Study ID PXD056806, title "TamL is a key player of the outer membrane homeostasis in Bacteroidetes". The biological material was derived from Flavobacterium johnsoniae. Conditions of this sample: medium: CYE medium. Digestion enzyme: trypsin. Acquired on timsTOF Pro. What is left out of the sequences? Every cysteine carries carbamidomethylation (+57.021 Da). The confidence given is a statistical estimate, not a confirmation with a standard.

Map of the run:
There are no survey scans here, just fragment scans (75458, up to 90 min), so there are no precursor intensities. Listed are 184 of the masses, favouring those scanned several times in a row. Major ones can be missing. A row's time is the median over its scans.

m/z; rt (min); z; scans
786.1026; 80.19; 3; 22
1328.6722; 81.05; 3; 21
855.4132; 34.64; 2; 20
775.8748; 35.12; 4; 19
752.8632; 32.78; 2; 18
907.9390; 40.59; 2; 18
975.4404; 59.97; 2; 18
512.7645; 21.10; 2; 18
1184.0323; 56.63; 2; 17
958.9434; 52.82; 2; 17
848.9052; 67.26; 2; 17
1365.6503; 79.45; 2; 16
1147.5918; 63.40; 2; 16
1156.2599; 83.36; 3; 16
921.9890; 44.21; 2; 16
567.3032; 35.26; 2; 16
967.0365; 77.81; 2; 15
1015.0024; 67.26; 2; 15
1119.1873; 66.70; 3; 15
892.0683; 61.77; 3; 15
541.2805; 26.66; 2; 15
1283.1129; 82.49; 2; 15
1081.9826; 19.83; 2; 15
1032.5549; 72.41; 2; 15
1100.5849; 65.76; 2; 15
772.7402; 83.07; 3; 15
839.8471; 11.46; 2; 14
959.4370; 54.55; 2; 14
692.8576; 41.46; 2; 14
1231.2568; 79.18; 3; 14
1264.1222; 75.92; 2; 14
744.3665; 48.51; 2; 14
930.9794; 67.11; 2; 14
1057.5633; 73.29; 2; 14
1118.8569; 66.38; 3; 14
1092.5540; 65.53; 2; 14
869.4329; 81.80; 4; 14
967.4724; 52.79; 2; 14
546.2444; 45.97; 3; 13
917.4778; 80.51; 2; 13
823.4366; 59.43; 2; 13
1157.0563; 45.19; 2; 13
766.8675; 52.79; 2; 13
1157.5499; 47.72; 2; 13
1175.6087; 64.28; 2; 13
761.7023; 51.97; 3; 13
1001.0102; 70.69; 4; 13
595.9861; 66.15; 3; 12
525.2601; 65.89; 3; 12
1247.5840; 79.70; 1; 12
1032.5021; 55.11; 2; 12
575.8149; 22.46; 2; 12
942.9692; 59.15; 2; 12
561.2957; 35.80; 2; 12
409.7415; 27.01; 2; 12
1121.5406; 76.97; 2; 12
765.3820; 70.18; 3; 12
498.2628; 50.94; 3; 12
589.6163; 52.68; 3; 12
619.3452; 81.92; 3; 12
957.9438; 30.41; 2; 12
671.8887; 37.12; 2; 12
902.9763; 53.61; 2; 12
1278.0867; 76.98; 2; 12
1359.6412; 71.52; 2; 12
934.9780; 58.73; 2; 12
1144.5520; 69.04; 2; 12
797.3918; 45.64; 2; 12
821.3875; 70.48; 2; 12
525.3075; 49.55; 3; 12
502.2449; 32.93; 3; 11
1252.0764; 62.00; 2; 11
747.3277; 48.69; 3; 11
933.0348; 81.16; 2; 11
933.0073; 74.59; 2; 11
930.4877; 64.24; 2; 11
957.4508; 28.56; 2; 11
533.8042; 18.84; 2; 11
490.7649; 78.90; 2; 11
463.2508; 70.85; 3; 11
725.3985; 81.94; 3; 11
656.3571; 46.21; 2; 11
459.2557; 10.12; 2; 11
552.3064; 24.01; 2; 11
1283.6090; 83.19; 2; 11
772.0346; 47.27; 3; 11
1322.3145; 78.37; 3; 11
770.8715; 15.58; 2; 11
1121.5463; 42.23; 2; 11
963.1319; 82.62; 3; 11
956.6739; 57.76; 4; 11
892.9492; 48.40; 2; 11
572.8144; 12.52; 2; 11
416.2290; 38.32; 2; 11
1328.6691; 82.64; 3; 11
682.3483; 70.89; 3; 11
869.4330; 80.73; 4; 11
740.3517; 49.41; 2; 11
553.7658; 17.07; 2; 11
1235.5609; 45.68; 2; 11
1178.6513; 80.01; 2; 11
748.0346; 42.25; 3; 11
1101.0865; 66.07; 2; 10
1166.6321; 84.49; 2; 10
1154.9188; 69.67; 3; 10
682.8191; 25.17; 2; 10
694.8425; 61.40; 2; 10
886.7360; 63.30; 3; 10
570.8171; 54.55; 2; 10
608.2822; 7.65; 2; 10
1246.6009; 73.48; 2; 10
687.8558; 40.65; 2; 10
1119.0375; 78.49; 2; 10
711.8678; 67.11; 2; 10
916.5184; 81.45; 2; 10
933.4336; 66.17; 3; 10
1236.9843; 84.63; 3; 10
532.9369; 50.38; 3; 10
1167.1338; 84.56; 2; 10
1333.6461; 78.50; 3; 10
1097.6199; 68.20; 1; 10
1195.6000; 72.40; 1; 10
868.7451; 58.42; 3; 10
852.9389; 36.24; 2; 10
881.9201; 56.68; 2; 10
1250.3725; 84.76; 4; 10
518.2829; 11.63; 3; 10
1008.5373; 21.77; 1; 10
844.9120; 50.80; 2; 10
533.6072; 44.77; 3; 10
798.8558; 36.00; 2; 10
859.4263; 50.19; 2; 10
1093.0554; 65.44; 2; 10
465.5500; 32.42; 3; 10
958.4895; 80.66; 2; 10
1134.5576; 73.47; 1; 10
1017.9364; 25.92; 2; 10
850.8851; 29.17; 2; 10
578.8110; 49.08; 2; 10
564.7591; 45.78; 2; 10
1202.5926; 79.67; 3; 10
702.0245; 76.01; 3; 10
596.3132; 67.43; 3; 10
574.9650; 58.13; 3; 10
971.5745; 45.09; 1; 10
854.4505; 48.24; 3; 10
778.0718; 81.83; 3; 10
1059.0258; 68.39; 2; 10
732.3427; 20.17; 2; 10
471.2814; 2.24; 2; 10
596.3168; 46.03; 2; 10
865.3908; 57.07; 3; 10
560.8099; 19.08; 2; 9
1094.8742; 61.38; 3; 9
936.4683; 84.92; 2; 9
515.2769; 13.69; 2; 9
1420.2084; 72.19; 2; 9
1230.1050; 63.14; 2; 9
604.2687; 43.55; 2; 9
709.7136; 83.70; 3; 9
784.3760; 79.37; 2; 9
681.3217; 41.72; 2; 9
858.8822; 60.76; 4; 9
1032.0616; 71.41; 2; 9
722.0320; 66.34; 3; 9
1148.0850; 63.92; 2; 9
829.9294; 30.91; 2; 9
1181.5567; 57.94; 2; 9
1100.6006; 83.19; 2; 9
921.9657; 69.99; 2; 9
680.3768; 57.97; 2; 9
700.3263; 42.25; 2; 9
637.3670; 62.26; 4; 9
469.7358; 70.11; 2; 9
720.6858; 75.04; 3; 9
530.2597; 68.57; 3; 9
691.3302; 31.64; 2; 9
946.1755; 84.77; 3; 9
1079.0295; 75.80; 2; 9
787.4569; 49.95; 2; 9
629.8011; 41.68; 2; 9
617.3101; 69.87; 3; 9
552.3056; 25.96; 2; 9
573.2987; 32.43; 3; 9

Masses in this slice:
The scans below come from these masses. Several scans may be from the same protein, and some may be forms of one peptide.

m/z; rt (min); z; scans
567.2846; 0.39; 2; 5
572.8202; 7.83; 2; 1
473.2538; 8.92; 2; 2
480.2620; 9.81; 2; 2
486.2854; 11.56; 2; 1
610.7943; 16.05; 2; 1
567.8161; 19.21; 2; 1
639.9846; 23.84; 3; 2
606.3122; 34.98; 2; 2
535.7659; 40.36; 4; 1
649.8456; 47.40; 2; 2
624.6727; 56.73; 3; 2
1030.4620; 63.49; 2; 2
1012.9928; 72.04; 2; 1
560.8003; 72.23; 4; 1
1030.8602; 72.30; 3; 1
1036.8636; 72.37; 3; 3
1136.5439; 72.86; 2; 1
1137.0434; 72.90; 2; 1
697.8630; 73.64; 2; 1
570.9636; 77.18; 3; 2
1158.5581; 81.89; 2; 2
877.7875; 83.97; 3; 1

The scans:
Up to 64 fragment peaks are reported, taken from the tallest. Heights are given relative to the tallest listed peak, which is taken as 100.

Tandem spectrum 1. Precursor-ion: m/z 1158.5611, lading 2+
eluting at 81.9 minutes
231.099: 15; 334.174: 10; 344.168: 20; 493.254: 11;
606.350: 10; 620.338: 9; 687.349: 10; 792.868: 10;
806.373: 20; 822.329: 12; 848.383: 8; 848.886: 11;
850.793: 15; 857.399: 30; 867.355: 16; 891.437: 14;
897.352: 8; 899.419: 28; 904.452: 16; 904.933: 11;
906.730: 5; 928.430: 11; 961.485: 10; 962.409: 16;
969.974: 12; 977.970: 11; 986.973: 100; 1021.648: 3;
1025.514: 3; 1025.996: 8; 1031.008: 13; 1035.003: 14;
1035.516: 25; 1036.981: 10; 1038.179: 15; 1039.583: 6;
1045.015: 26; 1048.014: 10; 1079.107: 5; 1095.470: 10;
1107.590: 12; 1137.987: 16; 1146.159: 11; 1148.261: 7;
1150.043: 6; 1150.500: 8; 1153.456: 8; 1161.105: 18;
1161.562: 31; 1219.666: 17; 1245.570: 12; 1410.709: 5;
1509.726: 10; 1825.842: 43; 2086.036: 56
What it could be:
1. GYIMADSEPEKGSVFTIFLPD - 0.90
Protein: histidine kinase (SAMN05444388_10556, A0A1M5NLP8)
Peaks accounted for: 986.973 b18^2+; 2086.036 b19; 1825.842 b17; 806.373 b15^2+; 867.355 b8; 231.099 y2; 1035.003 b19-17^2+; 848.886 b16-17^2+ isotope; 904.933 b17-17^2+; 977.970 b18-18^2+; 334.174 b3; 848.383 b16-17^2+; 1150.043 parent-17^2+

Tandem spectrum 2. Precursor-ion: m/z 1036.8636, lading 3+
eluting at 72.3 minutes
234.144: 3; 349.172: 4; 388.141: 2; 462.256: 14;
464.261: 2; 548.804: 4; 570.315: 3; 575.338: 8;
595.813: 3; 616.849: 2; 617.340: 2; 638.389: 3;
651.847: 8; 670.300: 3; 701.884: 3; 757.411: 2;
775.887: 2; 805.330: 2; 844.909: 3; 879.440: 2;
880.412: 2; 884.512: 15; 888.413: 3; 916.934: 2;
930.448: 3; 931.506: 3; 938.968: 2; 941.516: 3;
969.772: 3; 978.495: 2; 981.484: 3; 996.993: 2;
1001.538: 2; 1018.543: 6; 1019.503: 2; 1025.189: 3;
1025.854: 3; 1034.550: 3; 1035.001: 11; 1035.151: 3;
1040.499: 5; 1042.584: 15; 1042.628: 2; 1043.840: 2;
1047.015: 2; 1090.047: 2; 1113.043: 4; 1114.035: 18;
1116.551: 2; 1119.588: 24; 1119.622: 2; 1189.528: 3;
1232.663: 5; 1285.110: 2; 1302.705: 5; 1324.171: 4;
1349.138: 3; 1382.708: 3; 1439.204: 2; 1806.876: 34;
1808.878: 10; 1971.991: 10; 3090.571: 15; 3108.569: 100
What it could be:
1. SLVIKDEVGTPYPCESTITSDQLILDSK - 0.99
Protein: Lipocalin-like domain-containing protein (SAMN05444388_110153, A0A1M5SW54)
Peaks accounted for: 3108.569 parent; 1806.876 y16; 1119.588 y10; 1042.584 b10; 884.512 b8; 462.256 y4; 1971.991 b18-18; 575.338 y5; 651.847 b12^2+; 1018.543 y9; 1302.705 b12; 1232.663 y11; 1113.043 y20^2+; 349.172 y3; 1324.171 b24^2+; 234.144 y2; 941.516 b9; 570.315 b11^2+; 1382.708 b13-17; 701.884 y13-18^2+; 638.389 b6-18; 888.413 b16^2+; 931.506 y8; 844.909 b15^2+; 930.448 b17-17^2+; 938.968 b17^2+; 616.849 y11^2+; 879.440 b16-18^2+

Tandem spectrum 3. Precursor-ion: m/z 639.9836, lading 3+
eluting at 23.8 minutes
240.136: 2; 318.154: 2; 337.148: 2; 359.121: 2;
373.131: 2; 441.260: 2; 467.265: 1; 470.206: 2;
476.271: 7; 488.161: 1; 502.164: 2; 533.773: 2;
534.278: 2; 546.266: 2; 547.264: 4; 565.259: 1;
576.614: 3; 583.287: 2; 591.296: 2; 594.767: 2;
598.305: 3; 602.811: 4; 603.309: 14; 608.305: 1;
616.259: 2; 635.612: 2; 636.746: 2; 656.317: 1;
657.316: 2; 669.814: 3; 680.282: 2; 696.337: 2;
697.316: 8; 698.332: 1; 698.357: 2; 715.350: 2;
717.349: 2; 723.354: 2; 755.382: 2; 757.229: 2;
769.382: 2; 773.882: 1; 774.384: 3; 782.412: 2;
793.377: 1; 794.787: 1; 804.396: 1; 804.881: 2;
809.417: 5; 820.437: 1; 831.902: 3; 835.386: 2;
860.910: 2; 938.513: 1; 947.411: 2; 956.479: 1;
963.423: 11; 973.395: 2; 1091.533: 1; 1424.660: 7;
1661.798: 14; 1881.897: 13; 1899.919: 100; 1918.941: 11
What it could be:
1. QKDLNDLKEENDLSEK - 0.99
Protein: SprD (sprD, A1E5U4)
Peaks accounted for: 1661.798 y14; 963.423 y8; 697.316 b6-17; 1424.660 b12-18; 476.271 y4; 809.417 b7-18; 602.811 y10^2+; 598.305 b10-18^2+; 534.278 b9-17^2+; 591.296 y5; 359.121 int END; 546.266 y9^2+; 717.349 y12^2+; 240.136 b2-17; 533.773 b9-18^2+; 696.337 b6-18; 769.382 b13-18^2+; 1091.533 y9; 938.513 b8-17; 467.265 b4-18; 773.882 y13^2+; 488.161 int EEND

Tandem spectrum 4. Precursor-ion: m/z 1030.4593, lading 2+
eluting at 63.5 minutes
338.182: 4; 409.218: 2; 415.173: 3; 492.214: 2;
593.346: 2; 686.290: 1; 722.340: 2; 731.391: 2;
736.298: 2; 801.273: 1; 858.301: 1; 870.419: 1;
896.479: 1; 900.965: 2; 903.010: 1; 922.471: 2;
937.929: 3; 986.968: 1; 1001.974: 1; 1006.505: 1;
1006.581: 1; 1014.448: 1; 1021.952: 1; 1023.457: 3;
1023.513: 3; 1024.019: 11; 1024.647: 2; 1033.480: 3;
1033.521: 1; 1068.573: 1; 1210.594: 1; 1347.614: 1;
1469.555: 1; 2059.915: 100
What it could be:
1. GMGNFTNMGGSHEFAIAYR - 0.60
Protein: SprD (sprD, A1E5U4), if the peptide is right
Peaks accounted for: 2059.915 parent; 338.182 y2; 409.218 y3; 593.346 y5; 1006.505 y8; 1021.952 parent-17^2+

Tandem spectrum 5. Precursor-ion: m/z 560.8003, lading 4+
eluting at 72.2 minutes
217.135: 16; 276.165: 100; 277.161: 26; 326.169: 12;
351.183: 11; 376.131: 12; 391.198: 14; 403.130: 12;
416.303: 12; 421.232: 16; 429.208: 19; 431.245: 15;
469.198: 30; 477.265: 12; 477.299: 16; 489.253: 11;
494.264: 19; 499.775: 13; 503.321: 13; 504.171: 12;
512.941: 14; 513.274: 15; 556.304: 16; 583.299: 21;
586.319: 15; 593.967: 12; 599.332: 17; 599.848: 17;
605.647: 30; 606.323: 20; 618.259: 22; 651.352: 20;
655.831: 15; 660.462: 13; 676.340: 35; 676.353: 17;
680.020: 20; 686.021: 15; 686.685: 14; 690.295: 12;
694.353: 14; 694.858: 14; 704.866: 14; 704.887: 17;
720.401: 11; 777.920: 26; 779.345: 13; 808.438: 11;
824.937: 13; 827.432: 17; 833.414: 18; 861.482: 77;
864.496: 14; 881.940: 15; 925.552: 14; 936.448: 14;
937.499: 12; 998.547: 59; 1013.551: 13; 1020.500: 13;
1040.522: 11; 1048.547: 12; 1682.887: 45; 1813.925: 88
What it could be:
1. ALEIMQDEIAKHPLFIDTR - 0.99
Protein: Mechanosensitive ion channel (SAMN05444388_10437, A0A1M5M3Q8)
Peaks accounted for: 276.165 y2; 1813.925 y15; 861.482 y7; 998.547 y8; 1682.887 y14; 777.920 y13^2+; 651.352 y5; 599.332 y10^2+; 556.304 parent-18^4+; 431.245 y7^2+; 686.021 y17^3+; 586.319 int PLFID; 391.198 y3; 499.775 y8^2+; 720.401 y12^2+

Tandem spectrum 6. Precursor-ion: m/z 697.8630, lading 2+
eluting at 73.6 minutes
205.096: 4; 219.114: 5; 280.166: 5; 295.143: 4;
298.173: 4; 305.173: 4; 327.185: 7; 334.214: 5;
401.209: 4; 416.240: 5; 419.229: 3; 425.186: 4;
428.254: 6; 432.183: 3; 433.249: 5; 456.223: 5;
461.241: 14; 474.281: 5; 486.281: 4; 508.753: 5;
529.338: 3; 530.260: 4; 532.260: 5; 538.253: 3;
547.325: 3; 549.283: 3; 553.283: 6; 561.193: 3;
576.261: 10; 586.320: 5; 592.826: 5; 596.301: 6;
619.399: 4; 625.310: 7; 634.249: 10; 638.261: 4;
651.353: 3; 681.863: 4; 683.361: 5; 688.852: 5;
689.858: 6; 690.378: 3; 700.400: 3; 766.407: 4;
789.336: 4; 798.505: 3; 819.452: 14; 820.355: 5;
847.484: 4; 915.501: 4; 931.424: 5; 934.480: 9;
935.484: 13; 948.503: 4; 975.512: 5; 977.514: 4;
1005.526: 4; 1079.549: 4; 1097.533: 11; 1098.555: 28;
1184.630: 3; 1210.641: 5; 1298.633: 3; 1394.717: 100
What it could be: not identified

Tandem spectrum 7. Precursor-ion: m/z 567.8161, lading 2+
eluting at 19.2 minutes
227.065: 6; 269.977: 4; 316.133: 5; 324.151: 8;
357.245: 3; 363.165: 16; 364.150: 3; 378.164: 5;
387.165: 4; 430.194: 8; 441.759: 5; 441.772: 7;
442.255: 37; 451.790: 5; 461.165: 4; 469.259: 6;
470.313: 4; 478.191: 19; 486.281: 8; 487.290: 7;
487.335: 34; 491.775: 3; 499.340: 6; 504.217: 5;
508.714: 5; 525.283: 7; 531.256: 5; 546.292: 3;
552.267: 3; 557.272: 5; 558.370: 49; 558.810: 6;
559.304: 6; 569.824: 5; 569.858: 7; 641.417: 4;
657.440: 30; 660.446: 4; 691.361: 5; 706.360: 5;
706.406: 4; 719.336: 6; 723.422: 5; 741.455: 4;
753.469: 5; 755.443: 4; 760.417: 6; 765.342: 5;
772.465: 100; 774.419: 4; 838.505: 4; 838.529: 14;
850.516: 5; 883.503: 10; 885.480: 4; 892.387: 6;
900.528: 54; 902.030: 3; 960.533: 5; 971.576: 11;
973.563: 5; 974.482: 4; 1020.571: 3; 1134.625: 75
What it could be:
1. YAQDVAALKR - 0.99
Protein: SprD (sprD, A1E5U4)
Peaks accounted for: 772.465 y7; 1134.625 parent; 900.528 y8; 558.370 y5; 442.255 y8-17^2+; 487.335 y4; 657.440 y6; 478.191 b4; 363.165 b3; 971.576 y9; 883.503 y8-17; 486.281 y9^2+; 558.810 parent-18^2+; 719.336 b7; 559.304 parent-17^2+; 441.759 y8-18^2+; 470.313 y4-17; 755.443 y7-17; 461.165 b4-17

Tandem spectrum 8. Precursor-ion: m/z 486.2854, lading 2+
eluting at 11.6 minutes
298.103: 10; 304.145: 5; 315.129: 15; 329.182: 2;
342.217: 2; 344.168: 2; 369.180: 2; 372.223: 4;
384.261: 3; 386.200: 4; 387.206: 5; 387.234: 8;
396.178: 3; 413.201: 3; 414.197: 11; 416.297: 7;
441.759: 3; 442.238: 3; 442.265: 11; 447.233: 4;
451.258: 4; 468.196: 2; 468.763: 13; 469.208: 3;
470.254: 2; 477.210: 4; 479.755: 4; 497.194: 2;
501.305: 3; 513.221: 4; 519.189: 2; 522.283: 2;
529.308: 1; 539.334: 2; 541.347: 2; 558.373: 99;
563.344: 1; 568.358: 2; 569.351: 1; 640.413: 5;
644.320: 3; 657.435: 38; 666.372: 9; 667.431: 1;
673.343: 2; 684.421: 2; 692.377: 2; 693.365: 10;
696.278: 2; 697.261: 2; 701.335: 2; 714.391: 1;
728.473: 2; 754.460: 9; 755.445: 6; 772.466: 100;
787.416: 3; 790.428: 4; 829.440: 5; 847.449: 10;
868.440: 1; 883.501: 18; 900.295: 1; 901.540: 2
Compared with scan 7, the neutral mass is about 163.06 Da lighter. The peaks in common include scan 7's y5, y6 and y7. Shifted by that mass: scan 7's b4 to 315.129 (b3 here).
What it could be:
1. AQDVAALKR - 0.98
Protein: SprD (sprD, A1E5U4)
Peaks accounted for: 772.466 y7; 558.373 y5; 657.435 y6; 883.501 y8-17; 315.129 b3; 414.197 b4; 298.103 b3-17; 754.460 y7-18; 416.297 y3; 755.445 y7-17; 640.413 y6-17; 386.200 a4; 441.759 y8-18^2+; 384.261 int AALK; 541.347 y5-17

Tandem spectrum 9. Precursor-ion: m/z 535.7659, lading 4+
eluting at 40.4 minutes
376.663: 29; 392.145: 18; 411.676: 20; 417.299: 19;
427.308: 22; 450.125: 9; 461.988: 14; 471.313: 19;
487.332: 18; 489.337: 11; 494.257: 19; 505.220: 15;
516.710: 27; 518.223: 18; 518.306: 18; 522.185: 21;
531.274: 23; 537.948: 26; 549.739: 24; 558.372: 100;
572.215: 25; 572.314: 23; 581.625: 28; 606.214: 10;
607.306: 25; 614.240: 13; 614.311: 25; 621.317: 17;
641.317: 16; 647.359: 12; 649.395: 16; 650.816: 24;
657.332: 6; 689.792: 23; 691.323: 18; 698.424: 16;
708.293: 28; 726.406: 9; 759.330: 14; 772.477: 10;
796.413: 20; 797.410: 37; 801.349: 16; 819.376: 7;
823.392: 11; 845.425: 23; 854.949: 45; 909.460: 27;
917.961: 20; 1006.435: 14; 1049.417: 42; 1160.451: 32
Relative to scan 7, the neutral mass is about 1005.42 Da heavier. Recurring here: scan 7's y4, y5 and y7.
What it could be:
1. AAYENDEGRYAQDVAALKR - 0.90
Protein: SprD (sprD, A1E5U4)
Peaks accounted for: 558.372 y5; 909.460 y16-17^2+; 531.274 y14^3+; 522.185 int YEND; 796.413 y14^2+; 917.961 y16^2+; 487.332 y4; 1006.435 b9; 772.477 y7

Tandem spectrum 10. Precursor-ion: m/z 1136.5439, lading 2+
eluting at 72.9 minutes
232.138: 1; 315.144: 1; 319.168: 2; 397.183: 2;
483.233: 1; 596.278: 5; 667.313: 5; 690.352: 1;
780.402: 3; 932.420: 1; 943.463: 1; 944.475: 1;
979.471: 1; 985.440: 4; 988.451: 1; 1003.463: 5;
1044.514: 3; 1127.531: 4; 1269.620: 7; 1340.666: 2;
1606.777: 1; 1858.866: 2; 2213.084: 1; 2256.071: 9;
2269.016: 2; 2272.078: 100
What it could be:
1. QWVQFENAPQTYLANYSGR - 0.99
Protein: SprD (sprD, A1E5U4)
Peaks accounted for: 2272.078 parent; 1269.620 y11; 596.278 y5; 667.313 y6; 1003.463 b8; 1127.531 parent-18^2+; 985.440 b8-18; 780.402 y7; 1044.514 y9; 319.168 y3; 1340.666 y12; 1858.866 y16; 397.183 b3-17; 232.138 y2; 979.471 y17^2+; 932.420 b7; 943.463 y8; 315.144 b2

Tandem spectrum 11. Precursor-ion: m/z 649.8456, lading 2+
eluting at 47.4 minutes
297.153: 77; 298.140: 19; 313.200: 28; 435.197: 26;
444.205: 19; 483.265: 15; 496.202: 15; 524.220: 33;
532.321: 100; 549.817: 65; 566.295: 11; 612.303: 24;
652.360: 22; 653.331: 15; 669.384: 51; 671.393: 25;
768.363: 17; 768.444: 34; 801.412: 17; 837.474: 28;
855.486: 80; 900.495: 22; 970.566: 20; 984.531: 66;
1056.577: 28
What it could be:
1. NSIESVHPFLR - 0.99
Protein: Amidophosphoribosyltransferase (SAMN05444388_101811, A0A1M6Q1S5)
Peaks accounted for: 532.321 y4; 855.486 y7; 297.153 b3-18; 984.531 y8; 669.384 y5; 768.444 y6; 837.474 y7-18; 612.303 b6-18; 652.360 y5-17; 298.140 b3-17; 444.205 b4

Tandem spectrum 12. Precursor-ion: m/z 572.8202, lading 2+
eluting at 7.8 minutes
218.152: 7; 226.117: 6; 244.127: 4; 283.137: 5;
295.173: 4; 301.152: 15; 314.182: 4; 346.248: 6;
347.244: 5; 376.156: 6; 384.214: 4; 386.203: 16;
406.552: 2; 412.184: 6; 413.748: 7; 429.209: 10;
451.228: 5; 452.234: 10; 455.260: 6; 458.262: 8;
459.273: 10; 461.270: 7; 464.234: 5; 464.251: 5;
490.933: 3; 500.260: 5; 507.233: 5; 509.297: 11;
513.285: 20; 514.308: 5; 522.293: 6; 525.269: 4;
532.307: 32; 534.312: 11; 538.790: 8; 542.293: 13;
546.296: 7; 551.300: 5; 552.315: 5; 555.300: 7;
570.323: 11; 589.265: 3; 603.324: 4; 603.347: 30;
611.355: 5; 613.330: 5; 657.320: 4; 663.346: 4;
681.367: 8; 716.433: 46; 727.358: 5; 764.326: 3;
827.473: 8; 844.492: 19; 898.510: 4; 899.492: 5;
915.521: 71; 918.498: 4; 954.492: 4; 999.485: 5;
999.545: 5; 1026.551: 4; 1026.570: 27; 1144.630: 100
What it could be:
1. TQAQLAADKAK - 0.99
Protein: SprD (sprD, A1E5U4)
Peaks accounted for: 1144.630 parent; 915.521 y9; 716.433 y7; 532.307 y5; 603.347 y6; 513.285 y10-18^2+; 844.492 y8; 386.203 int AADK; 301.152 b3; 542.293 b5; 429.209 b4; 827.473 y8-17; 458.262 y9^2+; 218.152 y2; 413.748 y8-18^2+; 461.270 y4; 346.248 y3; 412.184 b4-17; 522.293 y10^2+; 514.308 y5-18; 613.330 b6; 283.137 b3-18; 464.251 b9^2+; 1026.551 y10-17; 898.510 y9-17; 525.269 b5-17; 244.127 int DK

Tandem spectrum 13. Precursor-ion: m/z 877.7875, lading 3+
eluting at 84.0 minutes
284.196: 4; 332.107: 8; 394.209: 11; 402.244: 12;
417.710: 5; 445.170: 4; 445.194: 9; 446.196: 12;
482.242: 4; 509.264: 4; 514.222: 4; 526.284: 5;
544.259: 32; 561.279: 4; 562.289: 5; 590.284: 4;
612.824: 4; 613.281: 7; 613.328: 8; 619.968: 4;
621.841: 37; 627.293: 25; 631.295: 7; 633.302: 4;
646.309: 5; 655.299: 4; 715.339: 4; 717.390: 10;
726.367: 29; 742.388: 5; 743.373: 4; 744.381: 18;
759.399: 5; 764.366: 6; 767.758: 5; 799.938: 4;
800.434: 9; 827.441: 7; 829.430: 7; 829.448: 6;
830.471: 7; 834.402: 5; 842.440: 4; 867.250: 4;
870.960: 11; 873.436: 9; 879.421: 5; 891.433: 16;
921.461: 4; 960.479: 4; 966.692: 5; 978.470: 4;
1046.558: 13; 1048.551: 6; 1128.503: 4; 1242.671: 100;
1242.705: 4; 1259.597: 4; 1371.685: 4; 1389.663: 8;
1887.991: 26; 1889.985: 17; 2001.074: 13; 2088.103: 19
What it could be:
1. SDEIVSIFSGGPSIPVTDLTDVLNR - 0.99
Protein: DUF4835 family protein (SAMN05444388_104110, A0A1M5MB69)
Peaks accounted for: 1242.671 y11; 621.841 y11^2+; 544.259 b5; 726.367 b7-18; 1887.991 y18; 2088.103 y20; 744.381 b7; 891.433 b8; 2001.074 y19; 1046.558 y9; 402.244 y3; 870.960 y17^2+; 717.390 y6; 873.436 b8-18; 445.194 b4; 332.107 b3; 1389.663 b14; 613.328 y11-17^2+; 613.281 b6-18; 830.471 y7; 827.441 y16^2+; 631.295 b6; 526.284 int PVTDL; 1371.685 b14-18; 960.479 b9-18; 978.470 b9; 612.824 y11-18^2+

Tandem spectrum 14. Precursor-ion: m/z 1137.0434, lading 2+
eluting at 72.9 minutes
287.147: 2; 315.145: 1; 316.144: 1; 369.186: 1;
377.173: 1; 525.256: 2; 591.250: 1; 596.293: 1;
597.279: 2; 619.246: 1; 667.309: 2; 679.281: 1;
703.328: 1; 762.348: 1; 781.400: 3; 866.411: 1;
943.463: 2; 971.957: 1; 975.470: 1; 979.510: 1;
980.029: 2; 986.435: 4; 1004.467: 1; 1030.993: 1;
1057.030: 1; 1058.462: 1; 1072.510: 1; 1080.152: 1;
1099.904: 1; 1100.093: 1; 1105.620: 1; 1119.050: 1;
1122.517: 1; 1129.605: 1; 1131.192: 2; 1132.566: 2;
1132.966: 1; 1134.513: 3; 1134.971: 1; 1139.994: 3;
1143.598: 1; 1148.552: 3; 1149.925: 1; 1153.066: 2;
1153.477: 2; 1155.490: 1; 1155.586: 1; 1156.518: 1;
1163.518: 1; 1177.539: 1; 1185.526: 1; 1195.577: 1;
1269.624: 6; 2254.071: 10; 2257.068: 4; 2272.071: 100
What it could be:
1. QWVQFENAPQTYLANYSGR selected as M+1 - 0.55
Protein: SprD (sprD, A1E5U4), if the peptide is right
Peaks accounted for: 2272.071 parent; 1269.624 y11; 986.435 b8-17; 943.463 y8; 667.309 y6; 287.147 a2; 315.145 b2; 1072.510 y18^2+

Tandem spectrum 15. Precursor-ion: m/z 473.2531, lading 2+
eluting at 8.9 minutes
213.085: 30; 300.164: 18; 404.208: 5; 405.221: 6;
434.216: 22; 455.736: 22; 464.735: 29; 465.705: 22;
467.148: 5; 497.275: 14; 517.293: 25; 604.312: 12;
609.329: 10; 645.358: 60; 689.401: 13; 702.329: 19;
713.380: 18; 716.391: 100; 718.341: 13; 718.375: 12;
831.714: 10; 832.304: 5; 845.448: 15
Compared with scan 12, this peptide measures about 199.13 Da lighter. Moved by the same mass: that scan's y6 to 404.208 (y4 here), y7 to 517.293 (y5 here), y8 to 645.358 (y6 here), y9 to 716.391 (y7 here).
What it could be:
1. TQAQLAADK - 0.99
Protein: SprD (sprD, A1E5U4)
Peaks accounted for: 716.391 y7; 645.358 y6; 213.085 b2-17; 464.735 parent-17^2+; 517.293 y5; 404.208 y4

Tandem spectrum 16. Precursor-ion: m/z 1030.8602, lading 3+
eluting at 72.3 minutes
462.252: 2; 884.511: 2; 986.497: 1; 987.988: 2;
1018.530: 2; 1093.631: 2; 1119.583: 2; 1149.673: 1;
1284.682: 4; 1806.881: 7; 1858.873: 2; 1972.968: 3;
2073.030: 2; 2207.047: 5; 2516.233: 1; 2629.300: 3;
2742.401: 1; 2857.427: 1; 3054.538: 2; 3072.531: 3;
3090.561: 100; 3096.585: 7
What it could be:
1. SLVIKDEVGT[Dehydrated]PYPCESTITSDQLILDSK - 0.35
Protein: Lipocalin-like domain-containing protein (SAMN05444388_110153, A0A1M5SW54), if the peptide is right
Peaks accounted for: 3090.561 parent; 1806.881 y16; 2207.047 y20; 1284.682 b12; 2629.300 b24; 1018.530 y9; 462.252 y4; 884.511 b8; 1119.583 y10; 2073.030 b19; 1858.873 b17; 986.497 b18^2+; 2516.233 b23; 2742.401 b25; 2857.427 b26

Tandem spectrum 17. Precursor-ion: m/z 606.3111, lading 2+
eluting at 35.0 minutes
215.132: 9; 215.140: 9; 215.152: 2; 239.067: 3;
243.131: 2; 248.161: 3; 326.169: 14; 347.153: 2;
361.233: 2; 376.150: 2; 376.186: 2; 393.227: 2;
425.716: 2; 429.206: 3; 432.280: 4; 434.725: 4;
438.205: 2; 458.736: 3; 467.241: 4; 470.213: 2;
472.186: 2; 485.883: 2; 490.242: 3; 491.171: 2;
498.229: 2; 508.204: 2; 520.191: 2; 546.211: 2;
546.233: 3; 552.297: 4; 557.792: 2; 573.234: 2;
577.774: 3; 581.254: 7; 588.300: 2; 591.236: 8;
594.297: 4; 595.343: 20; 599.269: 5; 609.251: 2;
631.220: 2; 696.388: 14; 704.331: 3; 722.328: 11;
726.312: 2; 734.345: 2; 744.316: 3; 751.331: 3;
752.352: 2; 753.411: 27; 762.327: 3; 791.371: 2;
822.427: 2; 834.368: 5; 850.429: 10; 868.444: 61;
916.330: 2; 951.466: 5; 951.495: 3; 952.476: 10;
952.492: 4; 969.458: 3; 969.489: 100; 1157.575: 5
What it could be:
1. EITN[Deamidated]GTYALTK - 0.99
Protein: Lipocalin-like domain-containing protein (SAMN05444388_110153, A0A1M5SW54)
Peaks accounted for: 969.489 y9; 868.444 y8; 753.411 y7; 595.343 y5; 326.169 b3-18; 696.388 y6; 952.476 y9-17; 850.429 y8-18; 215.140 a2; 599.269 b6-18; 834.368 b8-17; 951.466 y9-18; 434.725 y8^2+; 432.280 y4; 762.327 b7-18; 248.161 y2; 425.716 y8-18^2+; 243.131 b2; 498.229 b5-18

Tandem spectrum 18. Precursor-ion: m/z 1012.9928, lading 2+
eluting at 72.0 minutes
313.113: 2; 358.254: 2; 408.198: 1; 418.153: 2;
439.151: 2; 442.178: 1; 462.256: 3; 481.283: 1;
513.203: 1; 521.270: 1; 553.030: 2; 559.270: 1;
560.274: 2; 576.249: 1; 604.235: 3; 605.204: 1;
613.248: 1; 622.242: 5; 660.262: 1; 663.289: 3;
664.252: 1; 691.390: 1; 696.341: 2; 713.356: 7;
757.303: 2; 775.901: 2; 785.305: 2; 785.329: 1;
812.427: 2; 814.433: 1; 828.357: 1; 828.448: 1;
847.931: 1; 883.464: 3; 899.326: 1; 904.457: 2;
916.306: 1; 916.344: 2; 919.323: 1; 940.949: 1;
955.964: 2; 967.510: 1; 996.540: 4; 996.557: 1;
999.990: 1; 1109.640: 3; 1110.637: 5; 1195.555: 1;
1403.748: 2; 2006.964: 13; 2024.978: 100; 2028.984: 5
What it could be:
1. NSESGFYMILAVHNSVEK - 0.99
Protein: SprD (sprD, A1E5U4)
Peaks accounted for: 2024.978 parent; 713.356 y6; 622.242 b6; 996.540 y9; 1109.640 y10; 883.464 y8; 462.256 y4; 604.235 b6-18; 785.305 b7; 313.113 b3-18; 418.153 b4; 955.964 y17^2+; 775.901 y13^2+; 1403.748 y12; 812.427 y7; 696.341 y6-17; 916.344 b8; 847.931 y15^2+; 899.326 b8-17; 559.270 y5-17; 442.178 int FYM; 1195.555 b11-18

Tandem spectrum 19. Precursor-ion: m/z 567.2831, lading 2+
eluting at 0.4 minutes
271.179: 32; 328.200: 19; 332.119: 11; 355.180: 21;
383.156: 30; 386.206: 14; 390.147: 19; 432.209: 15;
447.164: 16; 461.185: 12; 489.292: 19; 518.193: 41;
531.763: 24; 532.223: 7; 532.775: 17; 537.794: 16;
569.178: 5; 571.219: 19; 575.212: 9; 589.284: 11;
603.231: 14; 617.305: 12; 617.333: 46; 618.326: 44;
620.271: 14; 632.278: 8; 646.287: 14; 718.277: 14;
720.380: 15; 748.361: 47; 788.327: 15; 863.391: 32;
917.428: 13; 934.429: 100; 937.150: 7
What it could be:
1. AKADMEAAQAK - 0.99
Protein: SprD (sprD, A1E5U4)
Peaks accounted for: 934.429 y9; 748.361 y7; 617.333 y6; 271.179 b3; 863.391 y8; 531.763 y10^2+; 328.200 y3-18; 386.206 b4; 646.287 b6

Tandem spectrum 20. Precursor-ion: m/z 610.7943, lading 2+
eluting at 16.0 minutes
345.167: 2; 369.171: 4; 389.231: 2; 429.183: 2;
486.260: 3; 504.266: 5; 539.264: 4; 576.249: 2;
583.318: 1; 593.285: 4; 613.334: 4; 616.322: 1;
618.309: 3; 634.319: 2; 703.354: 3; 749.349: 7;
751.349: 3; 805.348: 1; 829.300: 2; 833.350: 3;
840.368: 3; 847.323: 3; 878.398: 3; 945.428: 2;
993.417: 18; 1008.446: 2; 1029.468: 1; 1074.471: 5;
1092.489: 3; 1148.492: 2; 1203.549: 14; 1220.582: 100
What it could be:
1. KVDEMNDIEK - 0.99
Protein: histidine kinase (SAMN05444388_10556, A0A1M5NLP8)
Peaks accounted for: 1220.582 parent; 993.417 y8; 749.349 y6; 504.266 y4; 1074.471 b9; 486.260 y4-18; 618.309 y5; 878.398 y7; 1092.489 y9; 945.428 b8

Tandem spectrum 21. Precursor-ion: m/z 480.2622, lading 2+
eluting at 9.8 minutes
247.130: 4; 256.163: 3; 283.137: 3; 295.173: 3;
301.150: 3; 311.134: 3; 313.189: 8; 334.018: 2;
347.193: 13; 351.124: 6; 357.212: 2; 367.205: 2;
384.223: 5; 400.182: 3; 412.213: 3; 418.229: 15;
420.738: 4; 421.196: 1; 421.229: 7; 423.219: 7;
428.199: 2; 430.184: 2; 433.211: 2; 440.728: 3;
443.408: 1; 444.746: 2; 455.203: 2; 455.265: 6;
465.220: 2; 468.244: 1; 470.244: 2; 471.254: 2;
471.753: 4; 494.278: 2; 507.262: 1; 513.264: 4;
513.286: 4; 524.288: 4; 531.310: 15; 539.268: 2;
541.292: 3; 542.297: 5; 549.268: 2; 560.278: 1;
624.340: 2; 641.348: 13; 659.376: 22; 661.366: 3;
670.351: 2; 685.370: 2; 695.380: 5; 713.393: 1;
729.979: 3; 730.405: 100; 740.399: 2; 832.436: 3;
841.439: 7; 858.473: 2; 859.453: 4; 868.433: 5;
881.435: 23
What it could be:
1. TQAQLAAEK - 0.99
Protein: SprD (sprD, A1E5U4)
Peaks accounted for: 730.405 y7; 659.376 y6; 418.229 y4; 531.310 y5; 347.193 y3; 313.189 int AQL; 841.439 y8-17; 421.229 y8-17^2+; 384.223 int AQLA; 542.297 b5; 524.288 b5-18; 471.753 parent-17^2+; 420.738 y8-18^2+; 283.137 b3-18; 301.150 b3; 471.254 parent-18^2+; 858.473 y8; 713.393 y7-17

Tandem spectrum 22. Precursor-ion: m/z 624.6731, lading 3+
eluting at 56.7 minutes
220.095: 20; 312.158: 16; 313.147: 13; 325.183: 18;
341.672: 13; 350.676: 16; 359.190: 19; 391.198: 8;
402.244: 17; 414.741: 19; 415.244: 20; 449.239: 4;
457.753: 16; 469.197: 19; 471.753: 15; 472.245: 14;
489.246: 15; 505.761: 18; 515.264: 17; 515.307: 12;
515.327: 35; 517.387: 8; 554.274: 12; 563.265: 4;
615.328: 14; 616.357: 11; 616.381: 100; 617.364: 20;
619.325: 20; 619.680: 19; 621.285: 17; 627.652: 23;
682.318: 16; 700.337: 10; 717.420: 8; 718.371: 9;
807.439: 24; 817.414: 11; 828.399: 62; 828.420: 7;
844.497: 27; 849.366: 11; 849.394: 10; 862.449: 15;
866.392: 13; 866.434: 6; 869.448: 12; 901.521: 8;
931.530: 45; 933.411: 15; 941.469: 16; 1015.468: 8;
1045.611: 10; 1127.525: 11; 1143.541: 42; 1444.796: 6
What it could be:
1. MKPNTQQLSDLTIQVR - 0.99
Protein: Transketolase (SAMN05444388_10326, A0A1M7E1N8)
Peaks accounted for: 616.381 y5; 828.399 b7; 931.530 y8; 1143.541 b10; 515.327 y4; 844.497 y7; 505.761 b9-18^2+; 402.244 y3; 457.753 y8-17^2+; 941.469 b8; 350.676 b6^2+; 313.147 int PNT; 341.672 b6-18^2+; 554.274 b5-18; 700.337 b6; 563.265 b10-18^2+

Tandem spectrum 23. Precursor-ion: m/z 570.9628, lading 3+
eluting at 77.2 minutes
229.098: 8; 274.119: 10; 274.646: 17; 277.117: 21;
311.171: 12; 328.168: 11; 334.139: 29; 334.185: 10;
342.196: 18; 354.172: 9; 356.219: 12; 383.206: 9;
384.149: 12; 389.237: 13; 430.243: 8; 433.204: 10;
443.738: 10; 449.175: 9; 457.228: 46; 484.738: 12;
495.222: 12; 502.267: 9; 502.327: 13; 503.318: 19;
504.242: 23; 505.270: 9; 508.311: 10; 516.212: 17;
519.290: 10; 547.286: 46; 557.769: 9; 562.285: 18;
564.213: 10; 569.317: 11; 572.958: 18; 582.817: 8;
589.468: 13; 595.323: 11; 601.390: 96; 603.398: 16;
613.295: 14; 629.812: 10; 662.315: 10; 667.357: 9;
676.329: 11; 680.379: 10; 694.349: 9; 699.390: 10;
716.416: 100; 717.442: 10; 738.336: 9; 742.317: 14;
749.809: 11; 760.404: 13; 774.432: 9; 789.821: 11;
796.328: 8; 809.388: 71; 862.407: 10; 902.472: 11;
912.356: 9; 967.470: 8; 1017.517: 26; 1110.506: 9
What it could be:
1. AKFEAFDWDVLEIK - 0.99
Protein: Transketolase (SAMN05444388_10326, A0A1M7E1N8)
Peaks accounted for: 716.416 y6; 601.390 y5; 809.388 b7; 457.228 int DVLE; 547.286 b5; 334.139 int AFD; 1017.517 y8; 389.237 y3; 502.327 y4; 356.219 int LEI; 495.222 int FEAF; 699.390 y6-17; 519.290 a5; 694.349 b6; 1110.506 b9

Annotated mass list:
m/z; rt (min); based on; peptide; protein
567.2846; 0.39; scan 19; AKADMEAAQAK; sprD
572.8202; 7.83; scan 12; TQAQLAADKAK; sprD
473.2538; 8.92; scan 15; TQAQLAADK; sprD
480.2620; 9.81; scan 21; TQAQLAAEK; sprD
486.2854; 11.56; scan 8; AQDVAALKR; sprD
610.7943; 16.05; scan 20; KVDEMNDIEK; histidine kinase (A0A1M5NLP8)
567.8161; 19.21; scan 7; YAQDVAALKR; sprD
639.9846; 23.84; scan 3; QKDLNDLKEENDLSEK; sprD
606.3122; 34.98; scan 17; EITN[Deamidated]GTYALTK; Lipocalin-like domain-containing protein (A0A1M5SW54)
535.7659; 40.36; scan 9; AAYENDEGRYAQDVAALKR; sprD
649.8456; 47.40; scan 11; NSIESVHPFLR; Amidophosphoribosyltransferase (A0A1M6Q1S5)
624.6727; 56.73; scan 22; MKPNTQQLSDLTIQVR; Transketolase (A0A1M7E1N8)
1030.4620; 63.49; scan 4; GMGNFTNMGGSHEFAIAYR (uncertain); sprD, if the peptide is right
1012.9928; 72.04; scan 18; NSESGFYMILAVHNSVEK; sprD
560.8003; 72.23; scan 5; ALEIMQDEIAKHPLFIDTR; Mechanosensitive ion channel (A0A1M5M3Q8)
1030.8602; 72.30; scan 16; SLVIKDEVGT[Dehydrated]PYPCESTITSDQLILDSK (only a guess); Lipocalin-like domain-containing protein (A0A1M5SW54), if the peptide is right
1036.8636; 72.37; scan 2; SLVIKDEVGTPYPCESTITSDQLILDSK; Lipocalin-like domain-containing protein (A0A1M5SW54)
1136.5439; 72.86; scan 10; QWVQFENAPQTYLANYSGR; sprD
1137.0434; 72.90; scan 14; QWVQFENAPQTYLANYSGR selected as M+1 (uncertain); sprD, if the peptide is right
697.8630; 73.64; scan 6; unlabelled; -
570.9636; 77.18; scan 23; AKFEAFDWDVLEIK; Transketolase (A0A1M7E1N8)
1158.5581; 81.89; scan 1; GYIMADSEPEKGSVFTIFLPD; histidine kinase (A0A1M5NLP8)
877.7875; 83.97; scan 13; SDEIVSIFSGGPSIPVTDLTDVLNR; DUF4835 family protein (A0A1M5MB69)

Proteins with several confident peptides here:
- Scans 1 and 20: 2 peptides of histidine kinase (SAMN05444388_10556, A0A1M5NLP8). These scans cover residues 160-169 and 574-594 of its 594 residues.
- Scans 2 and 17: 2 peptides of Lipocalin-like domain-containing protein (SAMN05444388_110153, A0A1M5SW54). These scans cover residues 92-102 and 106-133 of its 143 residues. Scan 16 may belong here too.
- Scans 3, 7, 8, 9, 10, 12, 15, 18, 19 and 21: 10 peptides of SprD (sprD, A1E5U4). These scans cover residues 67-85, 473-483, 569-577, 944-954, 1336-1351, 1456-1474 and 1508-1525 of its 1588 residues. Scans 4 and 14 may belong here too.
- Scans 22 and 23: 2 peptides of Transketolase (SAMN05444388_10326, A0A1M7E1N8). These scans cover residues 1-16 and 199-212 of its 282 residues.